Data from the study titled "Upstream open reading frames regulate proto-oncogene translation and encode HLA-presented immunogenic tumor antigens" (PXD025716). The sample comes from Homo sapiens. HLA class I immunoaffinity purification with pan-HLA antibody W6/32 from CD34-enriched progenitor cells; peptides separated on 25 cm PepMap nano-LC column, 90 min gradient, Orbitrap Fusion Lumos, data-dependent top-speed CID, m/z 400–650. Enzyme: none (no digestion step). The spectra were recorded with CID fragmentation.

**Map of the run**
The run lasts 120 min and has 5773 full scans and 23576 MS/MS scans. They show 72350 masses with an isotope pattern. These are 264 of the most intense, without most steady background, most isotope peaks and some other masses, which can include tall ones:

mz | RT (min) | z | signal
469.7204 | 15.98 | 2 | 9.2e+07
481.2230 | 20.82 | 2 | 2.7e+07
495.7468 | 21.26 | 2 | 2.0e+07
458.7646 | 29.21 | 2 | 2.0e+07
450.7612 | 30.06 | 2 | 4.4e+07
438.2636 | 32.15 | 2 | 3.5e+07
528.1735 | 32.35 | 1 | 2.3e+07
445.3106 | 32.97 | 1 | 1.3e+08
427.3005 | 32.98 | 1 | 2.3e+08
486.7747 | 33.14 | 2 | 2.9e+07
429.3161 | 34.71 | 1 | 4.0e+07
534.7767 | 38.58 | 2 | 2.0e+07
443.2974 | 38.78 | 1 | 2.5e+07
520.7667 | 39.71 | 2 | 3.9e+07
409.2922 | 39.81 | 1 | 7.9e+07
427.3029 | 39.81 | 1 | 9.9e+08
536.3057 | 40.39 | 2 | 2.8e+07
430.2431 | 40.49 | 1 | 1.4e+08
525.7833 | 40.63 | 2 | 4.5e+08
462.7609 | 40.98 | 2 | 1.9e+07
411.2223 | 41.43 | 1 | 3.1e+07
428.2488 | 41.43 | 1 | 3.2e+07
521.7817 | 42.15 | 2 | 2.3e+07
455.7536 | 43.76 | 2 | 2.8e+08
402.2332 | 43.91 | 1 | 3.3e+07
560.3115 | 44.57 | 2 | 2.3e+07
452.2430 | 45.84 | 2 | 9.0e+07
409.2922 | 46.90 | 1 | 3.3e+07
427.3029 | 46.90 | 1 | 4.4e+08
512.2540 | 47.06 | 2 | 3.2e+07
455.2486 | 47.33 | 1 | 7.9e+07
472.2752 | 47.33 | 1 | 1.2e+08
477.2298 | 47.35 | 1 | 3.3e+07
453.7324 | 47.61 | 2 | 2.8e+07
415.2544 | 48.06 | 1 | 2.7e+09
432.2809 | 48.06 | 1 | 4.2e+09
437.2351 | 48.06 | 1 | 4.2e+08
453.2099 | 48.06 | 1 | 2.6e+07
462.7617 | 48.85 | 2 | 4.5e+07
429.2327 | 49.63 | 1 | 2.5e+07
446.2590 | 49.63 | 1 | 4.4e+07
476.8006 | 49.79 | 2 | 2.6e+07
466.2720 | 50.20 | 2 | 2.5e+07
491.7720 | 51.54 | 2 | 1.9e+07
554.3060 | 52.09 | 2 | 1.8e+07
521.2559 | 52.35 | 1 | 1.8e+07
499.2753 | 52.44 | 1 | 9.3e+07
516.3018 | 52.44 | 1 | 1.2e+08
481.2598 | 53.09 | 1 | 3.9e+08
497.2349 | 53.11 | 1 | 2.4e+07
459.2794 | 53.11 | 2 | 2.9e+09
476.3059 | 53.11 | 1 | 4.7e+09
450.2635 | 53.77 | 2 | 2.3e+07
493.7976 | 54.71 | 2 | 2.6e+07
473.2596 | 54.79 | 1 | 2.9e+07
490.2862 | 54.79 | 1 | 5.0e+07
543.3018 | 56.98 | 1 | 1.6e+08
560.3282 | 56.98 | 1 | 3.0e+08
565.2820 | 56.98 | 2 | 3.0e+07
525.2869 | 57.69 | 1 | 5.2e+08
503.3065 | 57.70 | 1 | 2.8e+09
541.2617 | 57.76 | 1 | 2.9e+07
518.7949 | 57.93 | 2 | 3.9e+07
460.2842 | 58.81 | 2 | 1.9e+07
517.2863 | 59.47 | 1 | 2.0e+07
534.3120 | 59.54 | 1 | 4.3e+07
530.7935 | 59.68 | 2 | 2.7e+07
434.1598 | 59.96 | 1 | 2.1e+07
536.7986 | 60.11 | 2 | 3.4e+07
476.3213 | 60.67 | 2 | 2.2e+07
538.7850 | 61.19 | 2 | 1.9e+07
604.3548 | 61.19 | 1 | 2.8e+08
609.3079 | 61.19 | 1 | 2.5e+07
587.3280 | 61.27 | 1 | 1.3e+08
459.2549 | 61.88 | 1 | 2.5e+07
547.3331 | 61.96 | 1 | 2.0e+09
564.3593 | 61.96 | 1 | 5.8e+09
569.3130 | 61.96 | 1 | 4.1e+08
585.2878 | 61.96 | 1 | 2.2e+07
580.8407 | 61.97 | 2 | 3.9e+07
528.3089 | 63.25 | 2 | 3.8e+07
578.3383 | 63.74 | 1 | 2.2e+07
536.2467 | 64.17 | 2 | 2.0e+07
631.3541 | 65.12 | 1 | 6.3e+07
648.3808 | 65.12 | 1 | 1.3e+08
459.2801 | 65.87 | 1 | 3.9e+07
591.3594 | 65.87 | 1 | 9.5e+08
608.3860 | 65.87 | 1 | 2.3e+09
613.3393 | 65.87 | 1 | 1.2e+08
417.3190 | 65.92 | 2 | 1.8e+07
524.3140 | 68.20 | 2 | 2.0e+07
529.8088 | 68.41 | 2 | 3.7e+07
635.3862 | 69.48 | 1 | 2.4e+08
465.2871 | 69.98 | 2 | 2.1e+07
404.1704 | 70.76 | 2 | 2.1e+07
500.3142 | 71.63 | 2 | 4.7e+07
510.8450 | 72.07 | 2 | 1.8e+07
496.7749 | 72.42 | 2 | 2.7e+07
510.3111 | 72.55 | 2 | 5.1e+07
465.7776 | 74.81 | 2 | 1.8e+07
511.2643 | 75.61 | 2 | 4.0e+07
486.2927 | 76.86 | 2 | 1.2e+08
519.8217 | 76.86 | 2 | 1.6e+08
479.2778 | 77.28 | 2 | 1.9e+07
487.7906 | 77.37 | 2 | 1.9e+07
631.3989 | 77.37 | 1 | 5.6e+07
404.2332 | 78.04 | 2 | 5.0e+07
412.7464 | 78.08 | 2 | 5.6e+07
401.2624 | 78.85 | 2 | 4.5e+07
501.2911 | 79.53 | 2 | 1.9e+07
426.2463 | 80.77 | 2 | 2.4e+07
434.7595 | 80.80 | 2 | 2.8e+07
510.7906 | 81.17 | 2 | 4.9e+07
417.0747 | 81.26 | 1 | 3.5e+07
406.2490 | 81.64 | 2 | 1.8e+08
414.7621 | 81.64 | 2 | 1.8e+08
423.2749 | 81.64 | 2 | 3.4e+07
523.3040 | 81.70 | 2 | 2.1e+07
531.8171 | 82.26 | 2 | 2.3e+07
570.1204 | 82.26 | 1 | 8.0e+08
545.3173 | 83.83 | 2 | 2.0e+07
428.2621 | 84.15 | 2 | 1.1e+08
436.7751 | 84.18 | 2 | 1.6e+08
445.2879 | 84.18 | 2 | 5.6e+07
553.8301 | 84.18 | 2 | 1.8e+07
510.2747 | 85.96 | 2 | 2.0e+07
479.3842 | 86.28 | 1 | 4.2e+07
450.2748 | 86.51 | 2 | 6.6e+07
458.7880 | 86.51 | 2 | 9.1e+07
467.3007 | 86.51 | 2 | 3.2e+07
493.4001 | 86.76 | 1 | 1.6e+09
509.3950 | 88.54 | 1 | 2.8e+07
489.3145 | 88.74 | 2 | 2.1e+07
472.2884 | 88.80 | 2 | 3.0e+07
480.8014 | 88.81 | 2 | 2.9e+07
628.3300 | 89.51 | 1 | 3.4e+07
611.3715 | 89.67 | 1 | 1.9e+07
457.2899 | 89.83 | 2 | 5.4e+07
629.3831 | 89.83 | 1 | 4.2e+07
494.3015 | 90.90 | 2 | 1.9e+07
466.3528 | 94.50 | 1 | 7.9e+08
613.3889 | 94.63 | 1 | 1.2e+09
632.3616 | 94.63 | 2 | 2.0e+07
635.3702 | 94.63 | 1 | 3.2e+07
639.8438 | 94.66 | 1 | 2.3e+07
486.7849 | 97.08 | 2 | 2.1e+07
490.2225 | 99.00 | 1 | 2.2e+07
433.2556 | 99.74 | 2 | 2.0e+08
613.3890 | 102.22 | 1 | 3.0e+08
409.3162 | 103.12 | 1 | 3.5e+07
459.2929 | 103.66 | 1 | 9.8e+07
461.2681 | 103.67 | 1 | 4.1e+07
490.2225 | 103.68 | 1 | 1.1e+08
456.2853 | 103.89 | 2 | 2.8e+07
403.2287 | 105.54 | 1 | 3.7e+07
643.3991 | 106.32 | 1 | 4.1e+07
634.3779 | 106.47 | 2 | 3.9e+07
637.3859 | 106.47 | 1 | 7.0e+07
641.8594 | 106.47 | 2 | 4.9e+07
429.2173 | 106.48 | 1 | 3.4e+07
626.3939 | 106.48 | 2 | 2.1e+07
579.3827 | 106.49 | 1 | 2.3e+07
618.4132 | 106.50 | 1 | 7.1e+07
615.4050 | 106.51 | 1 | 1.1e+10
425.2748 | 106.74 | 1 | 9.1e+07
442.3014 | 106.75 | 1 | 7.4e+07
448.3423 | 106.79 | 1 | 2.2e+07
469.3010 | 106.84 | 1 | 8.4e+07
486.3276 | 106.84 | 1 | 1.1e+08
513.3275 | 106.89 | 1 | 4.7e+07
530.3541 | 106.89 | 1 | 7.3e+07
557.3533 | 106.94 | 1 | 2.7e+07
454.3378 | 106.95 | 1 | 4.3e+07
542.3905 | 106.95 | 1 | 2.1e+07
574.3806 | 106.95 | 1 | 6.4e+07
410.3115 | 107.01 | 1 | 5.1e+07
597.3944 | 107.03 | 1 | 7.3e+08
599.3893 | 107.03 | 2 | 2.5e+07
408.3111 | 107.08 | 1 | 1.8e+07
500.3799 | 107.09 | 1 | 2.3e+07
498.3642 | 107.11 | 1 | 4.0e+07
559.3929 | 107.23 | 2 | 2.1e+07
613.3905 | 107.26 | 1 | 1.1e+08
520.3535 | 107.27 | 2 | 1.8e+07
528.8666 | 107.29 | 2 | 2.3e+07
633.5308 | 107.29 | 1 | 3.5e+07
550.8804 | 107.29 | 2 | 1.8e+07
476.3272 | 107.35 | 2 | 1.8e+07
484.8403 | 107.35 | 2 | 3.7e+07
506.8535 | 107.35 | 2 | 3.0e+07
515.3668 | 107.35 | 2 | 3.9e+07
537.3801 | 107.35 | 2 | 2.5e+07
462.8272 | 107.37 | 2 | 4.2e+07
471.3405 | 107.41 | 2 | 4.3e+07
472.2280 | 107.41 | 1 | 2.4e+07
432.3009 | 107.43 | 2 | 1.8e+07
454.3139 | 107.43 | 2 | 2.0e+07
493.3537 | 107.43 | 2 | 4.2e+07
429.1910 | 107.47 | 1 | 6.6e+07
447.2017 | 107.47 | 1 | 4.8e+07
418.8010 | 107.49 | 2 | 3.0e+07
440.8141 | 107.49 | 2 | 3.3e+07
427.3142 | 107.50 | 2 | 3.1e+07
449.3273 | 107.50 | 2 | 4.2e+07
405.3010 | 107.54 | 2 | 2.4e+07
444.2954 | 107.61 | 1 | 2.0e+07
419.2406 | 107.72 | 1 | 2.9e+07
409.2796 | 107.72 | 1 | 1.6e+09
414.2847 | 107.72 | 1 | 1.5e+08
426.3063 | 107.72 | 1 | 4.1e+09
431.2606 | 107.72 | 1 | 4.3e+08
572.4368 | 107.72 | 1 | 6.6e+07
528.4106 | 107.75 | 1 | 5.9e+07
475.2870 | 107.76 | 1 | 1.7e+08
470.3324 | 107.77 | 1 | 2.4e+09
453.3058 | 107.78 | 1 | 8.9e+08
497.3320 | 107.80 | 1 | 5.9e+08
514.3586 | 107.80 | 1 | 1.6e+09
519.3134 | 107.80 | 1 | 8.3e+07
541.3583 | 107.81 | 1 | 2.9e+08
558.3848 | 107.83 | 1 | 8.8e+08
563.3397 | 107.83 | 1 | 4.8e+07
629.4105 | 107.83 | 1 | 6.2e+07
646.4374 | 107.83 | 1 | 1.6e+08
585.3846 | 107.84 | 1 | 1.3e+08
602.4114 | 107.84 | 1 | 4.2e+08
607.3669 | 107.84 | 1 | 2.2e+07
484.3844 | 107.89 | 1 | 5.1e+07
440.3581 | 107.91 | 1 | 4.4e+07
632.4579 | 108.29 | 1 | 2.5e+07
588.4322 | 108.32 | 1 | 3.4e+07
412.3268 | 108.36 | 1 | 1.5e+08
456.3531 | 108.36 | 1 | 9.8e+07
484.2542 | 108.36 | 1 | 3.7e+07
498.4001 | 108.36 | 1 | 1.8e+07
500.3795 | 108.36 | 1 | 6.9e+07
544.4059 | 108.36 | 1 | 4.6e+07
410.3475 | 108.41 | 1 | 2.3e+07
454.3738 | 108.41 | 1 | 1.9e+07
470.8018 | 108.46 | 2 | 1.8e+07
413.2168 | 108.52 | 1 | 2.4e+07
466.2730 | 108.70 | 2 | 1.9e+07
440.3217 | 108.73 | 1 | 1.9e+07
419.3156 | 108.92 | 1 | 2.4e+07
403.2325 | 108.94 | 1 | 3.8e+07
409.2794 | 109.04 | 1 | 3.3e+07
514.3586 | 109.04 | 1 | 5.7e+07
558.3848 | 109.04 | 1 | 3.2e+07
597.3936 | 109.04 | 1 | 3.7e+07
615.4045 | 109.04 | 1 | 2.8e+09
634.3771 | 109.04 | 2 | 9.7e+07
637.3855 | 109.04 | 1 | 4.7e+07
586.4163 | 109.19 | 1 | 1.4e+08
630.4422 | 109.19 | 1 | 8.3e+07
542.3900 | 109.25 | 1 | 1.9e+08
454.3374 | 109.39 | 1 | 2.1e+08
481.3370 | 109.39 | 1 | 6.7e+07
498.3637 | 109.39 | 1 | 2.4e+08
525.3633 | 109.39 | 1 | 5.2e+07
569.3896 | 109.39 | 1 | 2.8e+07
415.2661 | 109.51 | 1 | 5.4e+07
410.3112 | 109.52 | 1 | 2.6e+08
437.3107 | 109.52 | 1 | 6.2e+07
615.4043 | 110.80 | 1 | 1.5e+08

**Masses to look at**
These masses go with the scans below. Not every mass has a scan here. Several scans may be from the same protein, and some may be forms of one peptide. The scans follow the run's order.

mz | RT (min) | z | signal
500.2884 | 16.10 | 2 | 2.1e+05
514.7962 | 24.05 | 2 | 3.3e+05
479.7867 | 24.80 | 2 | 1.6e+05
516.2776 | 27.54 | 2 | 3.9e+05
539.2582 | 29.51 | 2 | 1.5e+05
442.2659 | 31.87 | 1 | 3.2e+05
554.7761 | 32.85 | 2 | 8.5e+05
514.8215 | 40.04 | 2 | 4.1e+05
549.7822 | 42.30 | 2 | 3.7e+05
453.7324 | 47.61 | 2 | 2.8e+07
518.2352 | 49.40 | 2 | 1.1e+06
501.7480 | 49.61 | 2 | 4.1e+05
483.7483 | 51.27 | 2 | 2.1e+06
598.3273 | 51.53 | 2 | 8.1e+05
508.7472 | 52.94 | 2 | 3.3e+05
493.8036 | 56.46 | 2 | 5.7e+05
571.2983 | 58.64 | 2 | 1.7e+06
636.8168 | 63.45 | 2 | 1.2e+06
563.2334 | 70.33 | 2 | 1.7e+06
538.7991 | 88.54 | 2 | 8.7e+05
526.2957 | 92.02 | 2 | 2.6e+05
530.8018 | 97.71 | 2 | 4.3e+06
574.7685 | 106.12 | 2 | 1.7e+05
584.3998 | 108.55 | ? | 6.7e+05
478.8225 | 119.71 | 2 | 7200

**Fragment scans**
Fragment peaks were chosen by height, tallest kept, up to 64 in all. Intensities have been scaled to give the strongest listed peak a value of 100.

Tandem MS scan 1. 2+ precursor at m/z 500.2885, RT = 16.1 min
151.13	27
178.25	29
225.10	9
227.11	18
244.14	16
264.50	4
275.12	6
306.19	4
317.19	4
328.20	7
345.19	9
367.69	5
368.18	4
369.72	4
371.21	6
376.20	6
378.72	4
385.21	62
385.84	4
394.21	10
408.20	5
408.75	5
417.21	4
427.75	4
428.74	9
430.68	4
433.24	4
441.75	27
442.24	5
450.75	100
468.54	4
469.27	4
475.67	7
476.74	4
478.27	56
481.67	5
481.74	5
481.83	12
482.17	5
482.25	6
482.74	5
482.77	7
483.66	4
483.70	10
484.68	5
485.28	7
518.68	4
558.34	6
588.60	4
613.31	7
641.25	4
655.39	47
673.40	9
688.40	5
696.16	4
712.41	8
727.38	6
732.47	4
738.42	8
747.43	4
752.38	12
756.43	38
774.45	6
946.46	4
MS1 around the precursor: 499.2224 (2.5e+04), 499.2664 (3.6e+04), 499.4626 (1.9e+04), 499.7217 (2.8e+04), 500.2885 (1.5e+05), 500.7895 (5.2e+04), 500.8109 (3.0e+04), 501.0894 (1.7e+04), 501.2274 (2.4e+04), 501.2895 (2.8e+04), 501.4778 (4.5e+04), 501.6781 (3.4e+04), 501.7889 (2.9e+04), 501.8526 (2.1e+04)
First choice: SRTPGNRIV (near certain)
Protein: Large ribosomal subunit protein eL34 (RPL34, P49207)
Fragment ions: 558.34 = y5, 655.39 = y6, 328.20 = y6^2, 756.43 = y7, 378.72 = y7^2, 244.14 = b2, 345.19 = b3, 442.24 = b4, 613.31 = b6, 385.21 = b7^2, 441.75 = b8^2, 738.42 = y7-18, 369.72 = y7-18^2, 227.11 = b2-17, 752.38 = b7-17, 376.20 = b7-18^2, 433.24 = b8-17^2, 317.19 = a3

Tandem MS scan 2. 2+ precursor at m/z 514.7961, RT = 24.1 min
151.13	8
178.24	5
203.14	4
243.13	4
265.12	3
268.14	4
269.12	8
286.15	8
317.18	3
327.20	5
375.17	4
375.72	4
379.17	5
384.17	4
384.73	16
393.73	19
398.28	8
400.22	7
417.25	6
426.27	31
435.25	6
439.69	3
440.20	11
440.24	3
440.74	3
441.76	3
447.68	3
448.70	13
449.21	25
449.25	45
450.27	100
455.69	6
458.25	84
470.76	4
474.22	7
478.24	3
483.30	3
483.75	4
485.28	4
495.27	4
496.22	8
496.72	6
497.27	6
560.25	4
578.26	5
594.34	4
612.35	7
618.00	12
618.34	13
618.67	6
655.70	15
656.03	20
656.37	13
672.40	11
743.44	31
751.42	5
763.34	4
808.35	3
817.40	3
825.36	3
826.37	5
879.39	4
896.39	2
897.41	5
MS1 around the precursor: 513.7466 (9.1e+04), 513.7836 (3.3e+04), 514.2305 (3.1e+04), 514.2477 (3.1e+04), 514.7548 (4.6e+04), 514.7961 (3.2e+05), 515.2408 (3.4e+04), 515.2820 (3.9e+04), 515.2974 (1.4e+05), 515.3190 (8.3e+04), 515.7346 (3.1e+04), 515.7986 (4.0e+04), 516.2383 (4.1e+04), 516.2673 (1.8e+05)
First choice: ERAGVVREL (near certain)
Protein: RNA polymerase II subunit A C-terminal domain phosphatase (CTDP1, Q9Y5B0)
Fragment ions: 417.25 = y3, 672.40 = y6, 743.44 = y7, 450.27 = y8^2, 286.15 = b2, 612.35 = b6, 384.73 = b7^2, 449.25 = b8^2, 243.13 = y2-18, 400.22 = y3-17, 441.76 = y8-17^2, 268.14 = b2-18, 269.12 = b2-17, 495.27 = b5-18, 594.34 = b6-18, 751.42 = b7-17, 375.72 = b7-18^2, 440.24 = b8-18^2, 440.74 = b8-17^2, 327.20 = int(AGVV)

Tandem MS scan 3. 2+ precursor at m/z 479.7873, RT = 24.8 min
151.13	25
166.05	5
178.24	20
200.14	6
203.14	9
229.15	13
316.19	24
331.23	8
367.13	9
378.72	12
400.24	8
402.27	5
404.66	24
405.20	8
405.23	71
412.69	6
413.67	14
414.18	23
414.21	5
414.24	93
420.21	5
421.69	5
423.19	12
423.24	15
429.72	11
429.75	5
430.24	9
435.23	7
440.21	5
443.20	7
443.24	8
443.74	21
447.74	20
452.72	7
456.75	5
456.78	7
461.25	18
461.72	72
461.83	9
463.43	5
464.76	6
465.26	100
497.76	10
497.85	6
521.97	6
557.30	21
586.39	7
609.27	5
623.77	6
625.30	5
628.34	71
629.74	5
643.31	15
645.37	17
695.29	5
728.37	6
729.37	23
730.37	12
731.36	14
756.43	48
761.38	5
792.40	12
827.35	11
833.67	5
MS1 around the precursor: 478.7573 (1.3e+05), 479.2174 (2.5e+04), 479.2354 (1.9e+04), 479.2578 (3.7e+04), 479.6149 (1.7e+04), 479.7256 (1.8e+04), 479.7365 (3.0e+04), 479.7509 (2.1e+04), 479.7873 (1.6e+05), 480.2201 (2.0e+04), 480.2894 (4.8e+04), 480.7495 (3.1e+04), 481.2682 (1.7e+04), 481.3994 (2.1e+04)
First choice: TRDALAKAL (near certain)
Protein: Unconventional myosin-Ie (MYO1E, Q12965)
Fragment ions: 203.14 = y2, 331.23 = y3, 402.27 = y4, 586.39 = y6, 557.30 = b5, 628.34 = b6, 756.43 = b7, 378.72 = b7^2, 414.24 = b8^2, 405.23 = b8-18^2

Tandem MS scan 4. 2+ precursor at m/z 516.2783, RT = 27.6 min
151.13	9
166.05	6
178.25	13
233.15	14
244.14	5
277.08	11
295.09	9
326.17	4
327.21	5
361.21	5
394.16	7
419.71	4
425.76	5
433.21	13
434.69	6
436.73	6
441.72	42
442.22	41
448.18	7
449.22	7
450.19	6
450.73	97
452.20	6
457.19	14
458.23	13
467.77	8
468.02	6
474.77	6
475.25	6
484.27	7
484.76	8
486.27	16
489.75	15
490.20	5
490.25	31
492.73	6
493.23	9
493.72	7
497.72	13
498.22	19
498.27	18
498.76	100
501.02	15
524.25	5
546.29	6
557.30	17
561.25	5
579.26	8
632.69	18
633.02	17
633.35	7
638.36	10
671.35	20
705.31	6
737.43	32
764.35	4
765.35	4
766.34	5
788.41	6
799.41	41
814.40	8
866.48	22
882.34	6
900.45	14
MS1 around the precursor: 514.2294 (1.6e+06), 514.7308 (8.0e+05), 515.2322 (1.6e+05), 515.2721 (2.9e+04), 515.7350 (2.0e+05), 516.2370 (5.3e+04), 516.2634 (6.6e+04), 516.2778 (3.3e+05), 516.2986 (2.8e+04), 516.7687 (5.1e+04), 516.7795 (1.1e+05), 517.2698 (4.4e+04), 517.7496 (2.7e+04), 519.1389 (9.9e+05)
First choice: SRLEANQTL (near certain)
Protein: Protein Atg16l2 (ATG16L2, Q8NAA4)
Fragment ions: 233.15 = y2, 361.21 = y3, 475.25 = y4, 546.29 = y5, 788.41 = y7, 244.14 = b2, 486.27 = b4, 557.30 = b5, 671.35 = b6, 799.41 = b7, 900.45 = b8, 450.73 = b8^2, 458.23 = y4-17, 441.72 = b8-18^2, 442.22 = b8-17^2

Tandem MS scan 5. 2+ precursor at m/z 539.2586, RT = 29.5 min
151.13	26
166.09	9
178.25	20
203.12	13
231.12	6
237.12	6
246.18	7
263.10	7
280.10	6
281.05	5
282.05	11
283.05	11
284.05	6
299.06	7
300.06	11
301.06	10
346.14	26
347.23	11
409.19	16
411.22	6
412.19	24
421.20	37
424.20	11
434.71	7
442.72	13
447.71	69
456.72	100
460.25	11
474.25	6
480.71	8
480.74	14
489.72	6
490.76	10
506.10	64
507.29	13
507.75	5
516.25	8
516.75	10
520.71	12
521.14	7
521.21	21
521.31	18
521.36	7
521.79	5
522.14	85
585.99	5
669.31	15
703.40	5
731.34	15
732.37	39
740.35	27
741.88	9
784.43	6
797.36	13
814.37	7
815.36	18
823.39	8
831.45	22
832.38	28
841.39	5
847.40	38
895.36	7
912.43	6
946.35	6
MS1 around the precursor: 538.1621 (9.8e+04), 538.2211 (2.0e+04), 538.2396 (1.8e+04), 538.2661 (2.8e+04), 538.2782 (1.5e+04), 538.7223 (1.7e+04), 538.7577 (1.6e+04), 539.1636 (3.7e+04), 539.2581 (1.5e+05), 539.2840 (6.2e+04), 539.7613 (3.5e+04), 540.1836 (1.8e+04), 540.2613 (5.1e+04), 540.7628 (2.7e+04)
First choice: HRDPYATAF (near certain)
Protein: Separin (ESPL1, Q14674)
Fragment ions: 166.09 = y1, 237.12 = y2, 409.19 = b3, 669.31 = b5, 740.35 = b6, 841.39 = b7, 421.20 = b7^2, 912.43 = b8, 456.72 = b8^2, 823.39 = b7-18, 412.19 = b7-18^2, 447.71 = b8-18^2
Probably co-isolated: VM(ox)QENITKV, 2+, precursor 539.28. Ions: 246.18 = y2, 347.23 = y3, 703.40 = y6, 731.34 = b6, 831.45 = y7, 832.38 = b7

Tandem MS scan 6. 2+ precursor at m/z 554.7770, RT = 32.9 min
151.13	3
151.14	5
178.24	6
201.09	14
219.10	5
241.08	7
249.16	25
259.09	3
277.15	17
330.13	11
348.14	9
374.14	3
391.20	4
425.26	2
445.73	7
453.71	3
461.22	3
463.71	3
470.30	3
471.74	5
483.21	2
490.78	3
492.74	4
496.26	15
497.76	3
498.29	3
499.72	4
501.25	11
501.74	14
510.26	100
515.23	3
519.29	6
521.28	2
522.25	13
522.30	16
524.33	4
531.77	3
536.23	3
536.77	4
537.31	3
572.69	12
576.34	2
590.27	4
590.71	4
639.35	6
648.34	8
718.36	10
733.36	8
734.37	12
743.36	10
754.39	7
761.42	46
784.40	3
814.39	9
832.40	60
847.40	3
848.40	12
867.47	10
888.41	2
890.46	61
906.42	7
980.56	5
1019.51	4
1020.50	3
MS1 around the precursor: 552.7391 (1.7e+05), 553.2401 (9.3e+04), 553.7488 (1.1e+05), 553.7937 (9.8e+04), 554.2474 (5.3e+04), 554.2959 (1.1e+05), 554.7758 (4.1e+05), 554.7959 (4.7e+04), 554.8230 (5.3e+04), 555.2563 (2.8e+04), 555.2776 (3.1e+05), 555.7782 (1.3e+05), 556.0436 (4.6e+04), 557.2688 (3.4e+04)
First choice: YLNKEIEEA (near certain)
Protein: RNA polymerase II subunit A C-terminal domain phosphatase (CTDP1, Q9Y5B0)
Fragment ions: 219.10 = y2, 348.14 = y3, 461.22 = y4, 590.27 = y5, 718.36 = y6, 832.40 = y7, 277.15 = b2, 391.20 = b3, 519.29 = b4, 648.34 = b5, 761.42 = b6, 890.46 = b7, 445.73 = b7^2, 510.26 = b8^2, 201.09 = y2-18, 330.13 = y3-18, 814.39 = y7-18, 501.25 = b8-18^2, 501.74 = b8-17^2, 249.16 = a2, 241.08 = int(EE-18), 259.09 = int(EE)

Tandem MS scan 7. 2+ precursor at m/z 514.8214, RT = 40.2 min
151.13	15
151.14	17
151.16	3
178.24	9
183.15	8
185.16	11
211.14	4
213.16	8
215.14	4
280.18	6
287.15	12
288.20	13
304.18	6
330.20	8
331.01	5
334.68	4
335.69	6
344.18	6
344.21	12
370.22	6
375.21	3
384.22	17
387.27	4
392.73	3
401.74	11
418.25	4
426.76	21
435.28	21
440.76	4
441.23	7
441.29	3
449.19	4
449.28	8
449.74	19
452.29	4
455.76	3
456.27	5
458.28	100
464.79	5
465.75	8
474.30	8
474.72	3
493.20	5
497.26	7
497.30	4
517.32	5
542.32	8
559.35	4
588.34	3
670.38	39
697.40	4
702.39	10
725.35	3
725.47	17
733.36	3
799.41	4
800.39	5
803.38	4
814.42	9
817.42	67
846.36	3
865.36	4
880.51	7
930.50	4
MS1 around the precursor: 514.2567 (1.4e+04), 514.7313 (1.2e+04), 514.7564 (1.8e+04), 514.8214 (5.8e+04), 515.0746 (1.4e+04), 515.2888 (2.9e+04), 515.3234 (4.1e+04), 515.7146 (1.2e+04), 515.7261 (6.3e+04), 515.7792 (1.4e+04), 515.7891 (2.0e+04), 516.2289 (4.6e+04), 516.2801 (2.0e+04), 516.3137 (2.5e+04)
First choice: FRVRQPIL (near certain)
Protein: Protein BEX1 (BEX1, Q9HBH7) (or a close relative)
Fragment ions: 725.47 = y6, 441.29 = y7^2, 304.18 = b2, 559.35 = b4, 280.18 = b4^2, 344.21 = b5^2, 392.73 = b6^2, 449.28 = b7^2, 452.29 = y4-18, 287.15 = b2-17, 542.32 = b4-17, 670.38 = b5-17, 335.69 = b5-17^2, 384.22 = b6-17^2, 880.51 = b7-17, 440.76 = b7-17^2

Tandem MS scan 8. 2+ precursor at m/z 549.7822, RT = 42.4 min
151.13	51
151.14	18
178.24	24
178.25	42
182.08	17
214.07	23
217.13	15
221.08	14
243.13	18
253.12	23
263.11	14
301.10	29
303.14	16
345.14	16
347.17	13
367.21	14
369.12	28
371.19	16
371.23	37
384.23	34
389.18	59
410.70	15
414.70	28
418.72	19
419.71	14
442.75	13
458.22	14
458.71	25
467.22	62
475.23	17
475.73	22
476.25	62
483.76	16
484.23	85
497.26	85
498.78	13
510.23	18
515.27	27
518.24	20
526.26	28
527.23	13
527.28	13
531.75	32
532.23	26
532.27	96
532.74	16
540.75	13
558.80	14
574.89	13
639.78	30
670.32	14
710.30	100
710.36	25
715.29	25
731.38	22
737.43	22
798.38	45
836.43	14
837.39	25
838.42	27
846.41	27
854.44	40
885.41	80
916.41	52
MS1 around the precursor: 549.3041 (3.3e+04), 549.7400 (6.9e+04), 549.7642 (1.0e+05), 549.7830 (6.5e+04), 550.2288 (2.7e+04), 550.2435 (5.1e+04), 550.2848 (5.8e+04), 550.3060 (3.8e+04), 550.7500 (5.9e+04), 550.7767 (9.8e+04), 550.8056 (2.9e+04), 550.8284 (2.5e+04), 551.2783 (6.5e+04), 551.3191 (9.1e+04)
First choice: FPTVQHQEL (near certain)
Protein: Protein PRRC2C (PRRC2C, Q9Y520)
Fragment ions: 526.26 = y4, 854.44 = y7, 476.25 = y8^2, 710.36 = b6, 838.42 = b7, 419.71 = b7^2, 484.23 = b8^2, 243.13 = y2-18, 371.19 = y3-18, 836.43 = y7-18, 418.72 = y7-18^2, 347.17 = b6-17^2, 475.23 = b8-18^2, 217.13 = a2

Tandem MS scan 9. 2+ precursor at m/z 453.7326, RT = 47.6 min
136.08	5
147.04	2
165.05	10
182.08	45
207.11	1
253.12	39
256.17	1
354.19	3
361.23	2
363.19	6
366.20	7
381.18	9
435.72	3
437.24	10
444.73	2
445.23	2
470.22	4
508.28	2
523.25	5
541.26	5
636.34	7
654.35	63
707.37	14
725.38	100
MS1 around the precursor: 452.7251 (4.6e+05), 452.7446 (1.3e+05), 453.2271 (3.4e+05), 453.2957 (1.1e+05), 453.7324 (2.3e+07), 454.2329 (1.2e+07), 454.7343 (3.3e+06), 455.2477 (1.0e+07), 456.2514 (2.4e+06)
First choice: EPTAAAIAY (likely); alternatively EPTAAALAY (long shot)
Leucine and isoleucine cannot be told apart here.
Protein: Heat shock cognate 71 kDa protein (HSPA8, P11142) (or a close relative)
Fragment ions (top candidate): 182.08 = y1, 253.12 = y2, 366.20 = y3, 437.24 = y4, 508.28 = y5, 470.22 = b5, 541.26 = b6, 654.35 = b7, 725.38 = b8, 381.18 = b4-18, 523.25 = b6-18, 636.34 = b7-18, 707.37 = b8-18, 444.73 = prec-18^2, 256.17 = int(AAI), 136.08 = immonium Y, 445.23 = prec-18^2+i

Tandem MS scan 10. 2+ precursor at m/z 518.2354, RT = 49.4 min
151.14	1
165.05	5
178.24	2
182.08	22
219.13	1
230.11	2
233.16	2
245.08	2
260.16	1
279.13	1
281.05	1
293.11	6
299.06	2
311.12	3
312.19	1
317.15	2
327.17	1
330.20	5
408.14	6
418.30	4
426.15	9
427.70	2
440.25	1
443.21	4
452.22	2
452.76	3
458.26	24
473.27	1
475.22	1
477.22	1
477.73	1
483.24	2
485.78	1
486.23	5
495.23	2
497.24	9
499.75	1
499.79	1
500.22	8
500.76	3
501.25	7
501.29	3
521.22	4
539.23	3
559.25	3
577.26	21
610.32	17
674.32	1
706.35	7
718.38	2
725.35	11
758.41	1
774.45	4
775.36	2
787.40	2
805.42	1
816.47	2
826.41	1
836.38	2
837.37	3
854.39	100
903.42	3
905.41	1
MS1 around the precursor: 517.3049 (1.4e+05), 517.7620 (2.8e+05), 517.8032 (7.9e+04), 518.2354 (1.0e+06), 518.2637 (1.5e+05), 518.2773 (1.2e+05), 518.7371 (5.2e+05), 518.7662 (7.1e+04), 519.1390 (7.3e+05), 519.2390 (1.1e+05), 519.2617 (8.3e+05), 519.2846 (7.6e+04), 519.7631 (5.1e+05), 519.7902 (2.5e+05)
First choice: LPNGDIDEY (near certain)
Protein: ATP-dependent RNA helicase DDX50 (DDX50, Q9BQ39)
Fragment ions: 182.08 = y1, 311.12 = y2, 426.15 = y3, 539.23 = y4, 497.24 = b5, 610.32 = b6, 725.35 = b7, 854.39 = b8, 293.11 = y2-18, 408.14 = y3-18, 521.22 = y4-18, 836.38 = b8-18, 837.37 = b8-17, 245.08 = int(DE)

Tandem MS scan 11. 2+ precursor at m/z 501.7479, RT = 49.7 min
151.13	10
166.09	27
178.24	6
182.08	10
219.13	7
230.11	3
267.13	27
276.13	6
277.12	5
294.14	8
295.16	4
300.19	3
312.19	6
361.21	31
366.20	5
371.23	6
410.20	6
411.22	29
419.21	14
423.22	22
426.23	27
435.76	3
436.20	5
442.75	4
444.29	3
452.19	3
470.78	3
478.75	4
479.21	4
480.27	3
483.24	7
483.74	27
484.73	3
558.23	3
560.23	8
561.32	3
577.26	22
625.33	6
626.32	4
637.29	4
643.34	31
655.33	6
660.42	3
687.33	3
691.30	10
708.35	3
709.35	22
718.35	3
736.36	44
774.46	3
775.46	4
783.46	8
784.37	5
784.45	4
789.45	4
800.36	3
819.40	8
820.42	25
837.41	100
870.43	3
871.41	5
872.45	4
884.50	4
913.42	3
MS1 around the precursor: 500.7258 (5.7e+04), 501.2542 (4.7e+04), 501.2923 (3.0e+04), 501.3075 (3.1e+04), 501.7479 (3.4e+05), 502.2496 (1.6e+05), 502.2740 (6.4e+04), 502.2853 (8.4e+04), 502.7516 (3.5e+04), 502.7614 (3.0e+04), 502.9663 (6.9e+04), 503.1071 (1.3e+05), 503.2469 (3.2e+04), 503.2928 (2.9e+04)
First choice: LPTNPGEQF (near certain)
Protein: Intraflagellar transport protein 57 homolog (IFT57, Q9NWB7)
Fragment ions: 166.09 = y1, 294.14 = y2, 577.26 = y5, 691.30 = y6, 312.19 = b3, 426.23 = b4, 709.35 = b7, 837.41 = b8, 276.13 = y2-18, 277.12 = y2-17, 560.23 = y5-17, 819.40 = b8-18, 410.20 = int(PTNP)

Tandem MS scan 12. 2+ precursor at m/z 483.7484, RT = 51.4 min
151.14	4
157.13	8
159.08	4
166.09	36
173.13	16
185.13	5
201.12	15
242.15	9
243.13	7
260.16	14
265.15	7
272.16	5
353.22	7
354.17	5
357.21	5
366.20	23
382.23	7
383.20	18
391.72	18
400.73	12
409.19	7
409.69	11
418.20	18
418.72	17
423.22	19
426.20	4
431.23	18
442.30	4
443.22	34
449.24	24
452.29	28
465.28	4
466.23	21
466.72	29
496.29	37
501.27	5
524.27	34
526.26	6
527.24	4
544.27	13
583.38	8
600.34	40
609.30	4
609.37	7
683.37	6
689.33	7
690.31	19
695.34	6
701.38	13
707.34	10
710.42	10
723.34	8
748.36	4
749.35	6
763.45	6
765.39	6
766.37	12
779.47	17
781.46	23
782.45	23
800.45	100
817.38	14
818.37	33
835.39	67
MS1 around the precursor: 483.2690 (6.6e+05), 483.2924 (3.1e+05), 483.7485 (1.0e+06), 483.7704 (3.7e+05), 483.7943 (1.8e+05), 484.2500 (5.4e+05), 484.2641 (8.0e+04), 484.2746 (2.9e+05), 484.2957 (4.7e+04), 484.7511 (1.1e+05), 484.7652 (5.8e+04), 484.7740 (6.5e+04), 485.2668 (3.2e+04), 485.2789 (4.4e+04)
First choice: SLAGNTYQL (near certain)
Protein: Apolipoprotein L1 (APOL1, O14791)
Fragment ions: 260.16 = y2, 423.22 = y3, 524.27 = y4, 695.34 = y6, 766.37 = y7, 201.12 = b2, 272.16 = b3, 443.22 = b5, 544.27 = b6, 707.34 = b7, 835.39 = b8, 242.15 = y2-18, 243.13 = y2-17, 748.36 = y7-18, 749.35 = y7-17, 426.20 = b5-17, 526.26 = b6-18, 527.24 = b6-17, 689.33 = b7-18, 690.31 = b7-17, 817.38 = b8-18, 818.37 = b8-17, 173.13 = a2
Probably co-isolated: DASKVVTVF, 2+, precursor 483.27. Ions: 166.09 = y1, 265.15 = y2, 366.20 = y3, 501.27 = b5, 600.34 = b6, 701.38 = b7, 779.47 = y7, 800.45 = b8

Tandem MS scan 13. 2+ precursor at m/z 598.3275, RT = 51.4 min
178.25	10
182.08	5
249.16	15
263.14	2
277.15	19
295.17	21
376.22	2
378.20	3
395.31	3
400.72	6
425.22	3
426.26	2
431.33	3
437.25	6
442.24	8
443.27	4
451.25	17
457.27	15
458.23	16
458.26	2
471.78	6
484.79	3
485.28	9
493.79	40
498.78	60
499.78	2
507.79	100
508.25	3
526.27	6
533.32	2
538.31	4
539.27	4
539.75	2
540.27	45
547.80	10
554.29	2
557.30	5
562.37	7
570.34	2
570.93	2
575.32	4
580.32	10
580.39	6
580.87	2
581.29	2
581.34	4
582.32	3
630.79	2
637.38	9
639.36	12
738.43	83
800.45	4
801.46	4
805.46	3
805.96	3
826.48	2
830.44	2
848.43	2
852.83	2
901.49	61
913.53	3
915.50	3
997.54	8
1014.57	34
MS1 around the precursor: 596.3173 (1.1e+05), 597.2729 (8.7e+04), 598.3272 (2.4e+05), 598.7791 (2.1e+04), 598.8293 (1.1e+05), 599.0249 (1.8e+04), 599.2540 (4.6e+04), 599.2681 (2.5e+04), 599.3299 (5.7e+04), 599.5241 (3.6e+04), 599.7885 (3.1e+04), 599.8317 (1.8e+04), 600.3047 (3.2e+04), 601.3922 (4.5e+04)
First choice: TPGNRIVYLY (near certain)
Protein: Large ribosomal subunit protein eL34 (RPL34, P49207)
Fragment ions: 182.08 = y1, 295.17 = y2, 458.23 = y3, 557.30 = y4, 826.48 = y6, 997.54 = y8, 547.80 = y9^2, 526.27 = b5, 639.36 = b6, 738.43 = b7, 901.49 = b8, 451.25 = b8^2, 1014.57 = b9, 507.79 = b9^2, 277.15 = y2-18, 442.24 = b8-18^2, 498.78 = b9-18^2, 263.14 = int(VY), 376.22 = int(IVY), 425.22 = int(PGNR), 538.31 = int(PGNRI), 637.38 = int(PGNRIV)

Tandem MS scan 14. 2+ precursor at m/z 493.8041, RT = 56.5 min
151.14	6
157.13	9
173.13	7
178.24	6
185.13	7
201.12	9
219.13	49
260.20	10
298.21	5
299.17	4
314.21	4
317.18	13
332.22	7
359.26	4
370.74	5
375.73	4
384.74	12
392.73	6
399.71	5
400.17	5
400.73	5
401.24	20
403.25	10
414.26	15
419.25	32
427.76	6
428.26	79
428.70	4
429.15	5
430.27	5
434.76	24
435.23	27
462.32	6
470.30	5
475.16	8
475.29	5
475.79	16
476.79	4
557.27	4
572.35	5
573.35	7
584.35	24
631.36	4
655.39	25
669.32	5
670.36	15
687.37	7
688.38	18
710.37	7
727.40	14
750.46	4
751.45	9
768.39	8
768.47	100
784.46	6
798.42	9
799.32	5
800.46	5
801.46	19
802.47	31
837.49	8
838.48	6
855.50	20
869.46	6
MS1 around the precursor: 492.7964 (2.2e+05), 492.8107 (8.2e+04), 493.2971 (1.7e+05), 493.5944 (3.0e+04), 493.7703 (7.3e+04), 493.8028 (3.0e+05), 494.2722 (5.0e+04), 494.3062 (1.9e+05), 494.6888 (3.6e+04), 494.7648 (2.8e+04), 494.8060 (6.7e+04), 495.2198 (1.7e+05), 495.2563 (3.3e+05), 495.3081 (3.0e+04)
First choice: LADKRTVAL (toss-up); alternatively VTIRNISAL (long shot)
The evidence is split between these peptides.
Protein: Sterile alpha motif domain-containing protein 11 (SAMD11, Q96NU1), if the peptide is right
Fragment ions (top candidate): 403.25 = y4, 802.47 = y7, 185.13 = b2, 428.26 = b4, 584.35 = b5, 784.46 = b7, 392.73 = b7^2, 855.50 = b8, 837.49 = b8-18, 838.48 = b8-17, 419.25 = b8-18^2, 157.13 = a2

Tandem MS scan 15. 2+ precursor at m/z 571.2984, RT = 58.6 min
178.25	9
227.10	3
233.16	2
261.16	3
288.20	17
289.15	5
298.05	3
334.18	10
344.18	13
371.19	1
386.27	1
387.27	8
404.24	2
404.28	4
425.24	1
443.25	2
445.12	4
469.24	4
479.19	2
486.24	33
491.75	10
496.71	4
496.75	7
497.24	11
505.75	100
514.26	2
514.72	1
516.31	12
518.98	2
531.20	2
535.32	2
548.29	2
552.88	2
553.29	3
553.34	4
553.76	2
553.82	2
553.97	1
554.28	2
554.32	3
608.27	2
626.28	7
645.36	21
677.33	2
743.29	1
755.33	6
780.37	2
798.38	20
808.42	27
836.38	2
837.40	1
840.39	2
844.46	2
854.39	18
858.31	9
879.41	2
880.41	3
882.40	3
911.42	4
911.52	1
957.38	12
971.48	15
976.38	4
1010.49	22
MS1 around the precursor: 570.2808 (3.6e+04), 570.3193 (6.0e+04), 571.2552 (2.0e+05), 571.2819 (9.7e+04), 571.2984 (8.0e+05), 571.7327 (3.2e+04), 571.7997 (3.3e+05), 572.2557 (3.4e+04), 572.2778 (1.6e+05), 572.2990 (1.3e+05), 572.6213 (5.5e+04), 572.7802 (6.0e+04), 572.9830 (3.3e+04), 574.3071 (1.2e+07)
First choice: GLYYEEVRL (near certain)
Protein: TPR and ankyrin repeat-containing protein 1 (TRANK1, O15050)
Fragment ions: 288.20 = y2, 387.27 = y3, 516.31 = y4, 645.36 = y5, 808.42 = y6, 971.48 = y7, 486.24 = y7^2, 334.18 = b3, 497.24 = b4, 626.28 = b5, 755.33 = b6, 854.39 = b7, 1010.49 = b8, 505.75 = b8^2, 608.27 = b5-18, 836.38 = b7-18, 496.75 = b8-18^2, 469.24 = a4, 514.26 = int(EEVR)

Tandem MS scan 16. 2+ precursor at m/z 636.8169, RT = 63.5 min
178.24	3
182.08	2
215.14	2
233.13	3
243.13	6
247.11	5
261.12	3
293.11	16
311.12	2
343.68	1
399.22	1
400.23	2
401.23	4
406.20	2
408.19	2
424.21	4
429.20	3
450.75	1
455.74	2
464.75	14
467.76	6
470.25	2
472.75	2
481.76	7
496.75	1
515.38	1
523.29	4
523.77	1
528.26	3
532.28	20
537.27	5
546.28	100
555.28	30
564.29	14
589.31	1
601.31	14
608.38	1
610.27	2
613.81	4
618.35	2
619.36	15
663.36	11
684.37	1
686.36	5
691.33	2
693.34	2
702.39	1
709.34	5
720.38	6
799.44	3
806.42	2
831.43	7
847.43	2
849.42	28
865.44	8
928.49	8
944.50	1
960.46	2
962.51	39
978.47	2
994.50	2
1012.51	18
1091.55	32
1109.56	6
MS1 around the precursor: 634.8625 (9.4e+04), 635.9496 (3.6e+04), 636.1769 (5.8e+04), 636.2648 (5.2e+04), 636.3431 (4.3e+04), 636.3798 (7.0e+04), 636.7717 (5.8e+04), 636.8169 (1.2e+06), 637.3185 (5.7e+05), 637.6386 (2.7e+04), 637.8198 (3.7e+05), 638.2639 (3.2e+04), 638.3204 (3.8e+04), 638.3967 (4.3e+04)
First choice: YPFRVGELEY (near certain)
Protein: TPR and ankyrin repeat-containing protein 1 (TRANK1, O15050)
Fragment ions: 182.08 = y1, 311.12 = y2, 424.21 = y3, 610.27 = y5, 709.34 = y6, 865.44 = y7, 1012.51 = y8, 1109.56 = y9, 555.28 = y9^2, 261.12 = b2, 408.19 = b3, 564.29 = b4, 663.36 = b5, 720.38 = b6, 849.42 = b7, 962.51 = b8, 481.76 = b8^2, 1091.55 = b9, 546.28 = b9^2, 293.11 = y2-18, 406.20 = y3-18, 691.33 = y6-18, 847.43 = y7-18, 994.50 = y8-18, 944.50 = b8-18, 472.75 = b8-18^2, 537.27 = b9-18^2, 233.13 = a2, 215.14 = int(EL-28), 243.13 = int(EL), 399.22 = int(VGEL), 401.23 = int(PFR), 429.20 = int(GELE), 686.36 = int(PFRVGE)

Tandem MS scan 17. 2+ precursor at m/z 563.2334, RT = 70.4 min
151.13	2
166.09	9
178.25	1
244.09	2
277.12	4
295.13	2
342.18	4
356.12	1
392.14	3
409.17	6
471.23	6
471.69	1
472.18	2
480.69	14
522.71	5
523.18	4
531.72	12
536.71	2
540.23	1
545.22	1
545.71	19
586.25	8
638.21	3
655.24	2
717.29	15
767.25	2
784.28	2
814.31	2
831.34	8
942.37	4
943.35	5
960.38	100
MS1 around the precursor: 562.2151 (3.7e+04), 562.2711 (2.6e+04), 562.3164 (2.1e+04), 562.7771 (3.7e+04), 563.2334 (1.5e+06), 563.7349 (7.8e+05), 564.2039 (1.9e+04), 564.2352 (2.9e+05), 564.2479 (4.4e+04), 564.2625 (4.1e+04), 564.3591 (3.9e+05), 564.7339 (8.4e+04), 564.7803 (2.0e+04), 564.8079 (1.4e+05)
First choice: MPLEDMNEF (very likely)
Protein: Replication protein A 32 kDa subunit (RPA2, P15927)
Fragment ions: 166.09 = y1, 295.13 = y2, 409.17 = y3, 655.24 = y5, 784.28 = y6, 342.18 = b3, 471.23 = b4, 586.25 = b5, 717.29 = b6, 831.34 = b7, 960.38 = b8, 277.12 = y2-18, 392.14 = y3-17, 523.18 = y4-17, 638.21 = y5-17, 767.25 = y6-17, 814.31 = b7-17, 942.37 = b8-18, 943.35 = b8-17, 244.09 = int(NE)

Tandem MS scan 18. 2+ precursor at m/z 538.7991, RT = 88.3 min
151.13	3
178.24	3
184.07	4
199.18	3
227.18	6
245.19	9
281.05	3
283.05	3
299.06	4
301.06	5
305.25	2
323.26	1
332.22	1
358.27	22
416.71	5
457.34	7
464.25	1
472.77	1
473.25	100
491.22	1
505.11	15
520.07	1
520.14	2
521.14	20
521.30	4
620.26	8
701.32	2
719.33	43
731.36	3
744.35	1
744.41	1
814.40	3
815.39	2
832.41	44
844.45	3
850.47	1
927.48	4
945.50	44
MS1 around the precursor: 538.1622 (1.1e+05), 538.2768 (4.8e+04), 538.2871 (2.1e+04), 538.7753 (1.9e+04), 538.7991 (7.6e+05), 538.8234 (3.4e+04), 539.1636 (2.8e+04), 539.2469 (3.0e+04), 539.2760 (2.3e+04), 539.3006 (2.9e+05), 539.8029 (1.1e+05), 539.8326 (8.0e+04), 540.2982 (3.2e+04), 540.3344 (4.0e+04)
First choice: TLM(ox)EEVLLL (near certain)
Protein: Golgi phosphoprotein 3 (GOLPH3, Q9H4A6) (or a close relative)
Fragment ions: 245.19 = y2, 358.27 = y3, 457.34 = y4, 491.22 = b4, 620.26 = b5, 719.33 = b6, 832.41 = b7, 945.50 = b8, 227.18 = y2-18, 844.45 = y7-18, 701.32 = b6-18, 814.40 = b7-18, 927.48 = b8-18

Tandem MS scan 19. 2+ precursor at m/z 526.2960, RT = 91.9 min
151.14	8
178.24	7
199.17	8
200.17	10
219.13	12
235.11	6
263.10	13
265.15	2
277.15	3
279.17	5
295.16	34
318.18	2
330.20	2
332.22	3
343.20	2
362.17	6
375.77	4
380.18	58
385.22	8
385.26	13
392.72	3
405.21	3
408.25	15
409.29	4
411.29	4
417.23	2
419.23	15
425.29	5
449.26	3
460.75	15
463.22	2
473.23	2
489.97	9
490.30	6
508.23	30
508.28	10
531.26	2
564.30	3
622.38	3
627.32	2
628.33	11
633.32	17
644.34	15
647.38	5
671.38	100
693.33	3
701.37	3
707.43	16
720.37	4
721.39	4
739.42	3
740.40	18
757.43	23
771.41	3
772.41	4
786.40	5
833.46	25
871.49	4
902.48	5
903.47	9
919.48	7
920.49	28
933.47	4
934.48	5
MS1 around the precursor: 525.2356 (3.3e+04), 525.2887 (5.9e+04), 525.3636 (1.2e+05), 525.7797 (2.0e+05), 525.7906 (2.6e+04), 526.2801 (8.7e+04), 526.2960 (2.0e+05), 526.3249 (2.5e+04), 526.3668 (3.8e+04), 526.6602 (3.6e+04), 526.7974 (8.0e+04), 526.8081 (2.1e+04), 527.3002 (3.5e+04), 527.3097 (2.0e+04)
First choice: ALMNTLLYL (near certain)
Protein: Protein O-mannose kinase (POMK, Q9H5K3)
Fragment ions: 295.16 = y2, 408.25 = y3, 622.38 = y5, 531.26 = b5, 644.34 = b6, 757.43 = b7, 920.49 = b8, 277.15 = y2-18, 627.32 = b6-17, 739.42 = b7-18, 740.40 = b7-17, 902.48 = b8-18, 903.47 = b8-17
Probably co-isolated: FLPEALDFV, 2+, precursor 525.78. Ions: 265.15 = y2, 380.18 = y3, 564.30 = y5, 671.38 = b6, 786.40 = b7, 933.47 = b8

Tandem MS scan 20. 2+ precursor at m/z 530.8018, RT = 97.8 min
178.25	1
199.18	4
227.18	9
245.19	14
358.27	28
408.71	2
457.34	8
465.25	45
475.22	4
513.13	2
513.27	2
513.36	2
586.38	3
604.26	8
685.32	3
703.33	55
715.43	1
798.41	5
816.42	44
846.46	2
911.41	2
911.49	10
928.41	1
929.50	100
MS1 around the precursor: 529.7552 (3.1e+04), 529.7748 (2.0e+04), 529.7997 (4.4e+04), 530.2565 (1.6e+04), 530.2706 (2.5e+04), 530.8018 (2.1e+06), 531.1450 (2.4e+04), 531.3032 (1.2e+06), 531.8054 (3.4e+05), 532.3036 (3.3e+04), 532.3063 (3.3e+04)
Against scan 18, the neutral mass is about 15.99 Da lighter. The peaks in common include scan 18's y2, y3 and y4. Moved by the same mass: that scan's b4 to 475.22, b5 to 604.26, b6 to 703.33, b7 to 816.42, b8 to 929.50.
First choice: TLMEEVLLL (near certain)
Protein: Golgi phosphoprotein 3 (GOLPH3, Q9H4A6) (or a close relative)
Fragment ions: 245.19 = y2, 358.27 = y3, 457.34 = y4, 586.38 = y5, 846.46 = y7, 475.22 = b4, 604.26 = b5, 703.33 = b6, 816.42 = b7, 929.50 = b8, 227.18 = y2-18, 685.32 = b6-18, 798.41 = b7-18, 911.49 = b8-18

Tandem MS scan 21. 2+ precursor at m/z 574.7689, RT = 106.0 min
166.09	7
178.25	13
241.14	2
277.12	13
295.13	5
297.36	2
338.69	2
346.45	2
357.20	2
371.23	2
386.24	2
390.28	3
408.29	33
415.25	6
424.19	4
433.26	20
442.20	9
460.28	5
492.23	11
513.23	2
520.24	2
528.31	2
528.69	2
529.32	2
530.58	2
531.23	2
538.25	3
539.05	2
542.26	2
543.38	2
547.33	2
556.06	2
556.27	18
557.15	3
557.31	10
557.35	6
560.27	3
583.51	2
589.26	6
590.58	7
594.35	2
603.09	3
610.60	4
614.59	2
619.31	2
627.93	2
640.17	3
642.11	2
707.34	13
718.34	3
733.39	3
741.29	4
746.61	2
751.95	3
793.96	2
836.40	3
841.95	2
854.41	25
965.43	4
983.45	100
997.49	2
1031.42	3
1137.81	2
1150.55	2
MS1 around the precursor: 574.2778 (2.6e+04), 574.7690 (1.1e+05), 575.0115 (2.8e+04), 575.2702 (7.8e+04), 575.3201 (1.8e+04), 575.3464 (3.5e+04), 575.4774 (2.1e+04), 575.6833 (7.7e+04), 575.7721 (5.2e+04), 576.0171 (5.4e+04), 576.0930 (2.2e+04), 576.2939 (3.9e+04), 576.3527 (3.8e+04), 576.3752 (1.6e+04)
First choice: TPVDFFFEF (near certain)
Protein: Fascin (FSCN1, Q16658)
Fragment ions: 166.09 = y1, 295.13 = y2, 442.20 = y3, 589.26 = y4, 560.27 = b5, 707.34 = b6, 854.41 = b7, 983.45 = b8, 277.12 = y2-18, 424.19 = y3-18, 542.26 = b5-18, 836.40 = b7-18, 965.43 = b8-18

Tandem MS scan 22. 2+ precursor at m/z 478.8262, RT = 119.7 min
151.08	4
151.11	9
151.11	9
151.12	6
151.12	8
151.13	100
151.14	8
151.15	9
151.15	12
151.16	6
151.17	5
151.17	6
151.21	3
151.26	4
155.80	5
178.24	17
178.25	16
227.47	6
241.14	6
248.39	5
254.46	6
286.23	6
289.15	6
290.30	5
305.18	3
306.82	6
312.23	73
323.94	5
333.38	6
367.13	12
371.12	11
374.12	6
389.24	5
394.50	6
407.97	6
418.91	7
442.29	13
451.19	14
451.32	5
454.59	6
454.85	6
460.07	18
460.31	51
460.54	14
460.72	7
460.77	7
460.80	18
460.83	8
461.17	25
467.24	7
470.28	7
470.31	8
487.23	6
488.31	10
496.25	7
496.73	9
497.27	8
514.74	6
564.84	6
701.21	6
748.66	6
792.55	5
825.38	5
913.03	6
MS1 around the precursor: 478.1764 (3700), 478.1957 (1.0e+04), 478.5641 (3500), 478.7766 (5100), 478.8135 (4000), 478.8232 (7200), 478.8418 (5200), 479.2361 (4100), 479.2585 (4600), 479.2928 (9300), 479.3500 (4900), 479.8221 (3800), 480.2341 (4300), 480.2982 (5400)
First choice: unidentified

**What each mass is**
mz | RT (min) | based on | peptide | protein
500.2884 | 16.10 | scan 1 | SRTPGNRIV | RPL34
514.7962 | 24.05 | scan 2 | ERAGVVREL | CTDP1
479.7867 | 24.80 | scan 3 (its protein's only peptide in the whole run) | TRDALAKAL | MYO1E (rests on one peptide)
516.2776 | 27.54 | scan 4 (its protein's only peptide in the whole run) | SRLEANQTL | ATG16L2 (rests on one peptide)
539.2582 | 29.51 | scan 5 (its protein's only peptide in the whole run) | HRDPYATAF | ESPL1 (rests on one peptide)
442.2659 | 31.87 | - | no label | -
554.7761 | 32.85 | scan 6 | YLNKEIEEA | CTDP1
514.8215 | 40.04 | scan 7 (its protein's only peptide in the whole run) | FRVRQPIL | BEX1 (or a close relative) (rests on one peptide)
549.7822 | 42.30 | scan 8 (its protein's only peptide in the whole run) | FPTVQHQEL | PRRC2C (rests on one peptide)
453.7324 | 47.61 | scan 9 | EPTAAAIAY (I or L uncertain) | HSPA8 (or a close relative)
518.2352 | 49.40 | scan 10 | LPNGDIDEY | DDX50
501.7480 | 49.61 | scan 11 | LPTNPGEQF | IFT57
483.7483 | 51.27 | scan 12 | SLAGNTYQL | APOL1
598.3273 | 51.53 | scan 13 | TPGNRIVYLY | RPL34
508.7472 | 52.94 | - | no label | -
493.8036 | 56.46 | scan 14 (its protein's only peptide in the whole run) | LADKRTVAL (uncertain) | SAMD11, if the peptide is right (rests on one peptide)
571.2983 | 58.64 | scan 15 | GLYYEEVRL | TRANK1
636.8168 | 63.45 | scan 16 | YPFRVGELEY | TRANK1
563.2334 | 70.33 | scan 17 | MPLEDMNEF | RPA2
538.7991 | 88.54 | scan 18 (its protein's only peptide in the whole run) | TLM(ox)EEVLLL | GOLPH3 (or a close relative) (rests on one peptide)
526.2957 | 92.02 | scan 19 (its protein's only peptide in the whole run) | ALMNTLLYL | POMK (rests on one peptide)
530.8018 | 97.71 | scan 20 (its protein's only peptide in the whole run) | TLMEEVLLL | GOLPH3 (or a close relative) (rests on one peptide)
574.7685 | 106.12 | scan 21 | TPVDFFFEF | FSCN1
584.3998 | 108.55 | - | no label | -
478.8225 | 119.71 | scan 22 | no label | -

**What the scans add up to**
- Scans 1 and 13: 2 peptides of Large ribosomal subunit protein eL34 (RPL34, P49207). These scans cover residues 23-34 of its 117 residues.
- Scans 2 and 6: 2 peptides of RNA polymerase II subunit A C-terminal domain phosphatase (CTDP1, Q9Y5B0). These scans cover residues 86-94 and 611-619 of its 961 residues.
- Scans 15 and 16: 2 peptides of TPR and ankyrin repeat-containing protein 1 (TRANK1, O15050). These scans cover residues 1006-1015 and 2618-2626 of its 2925 residues.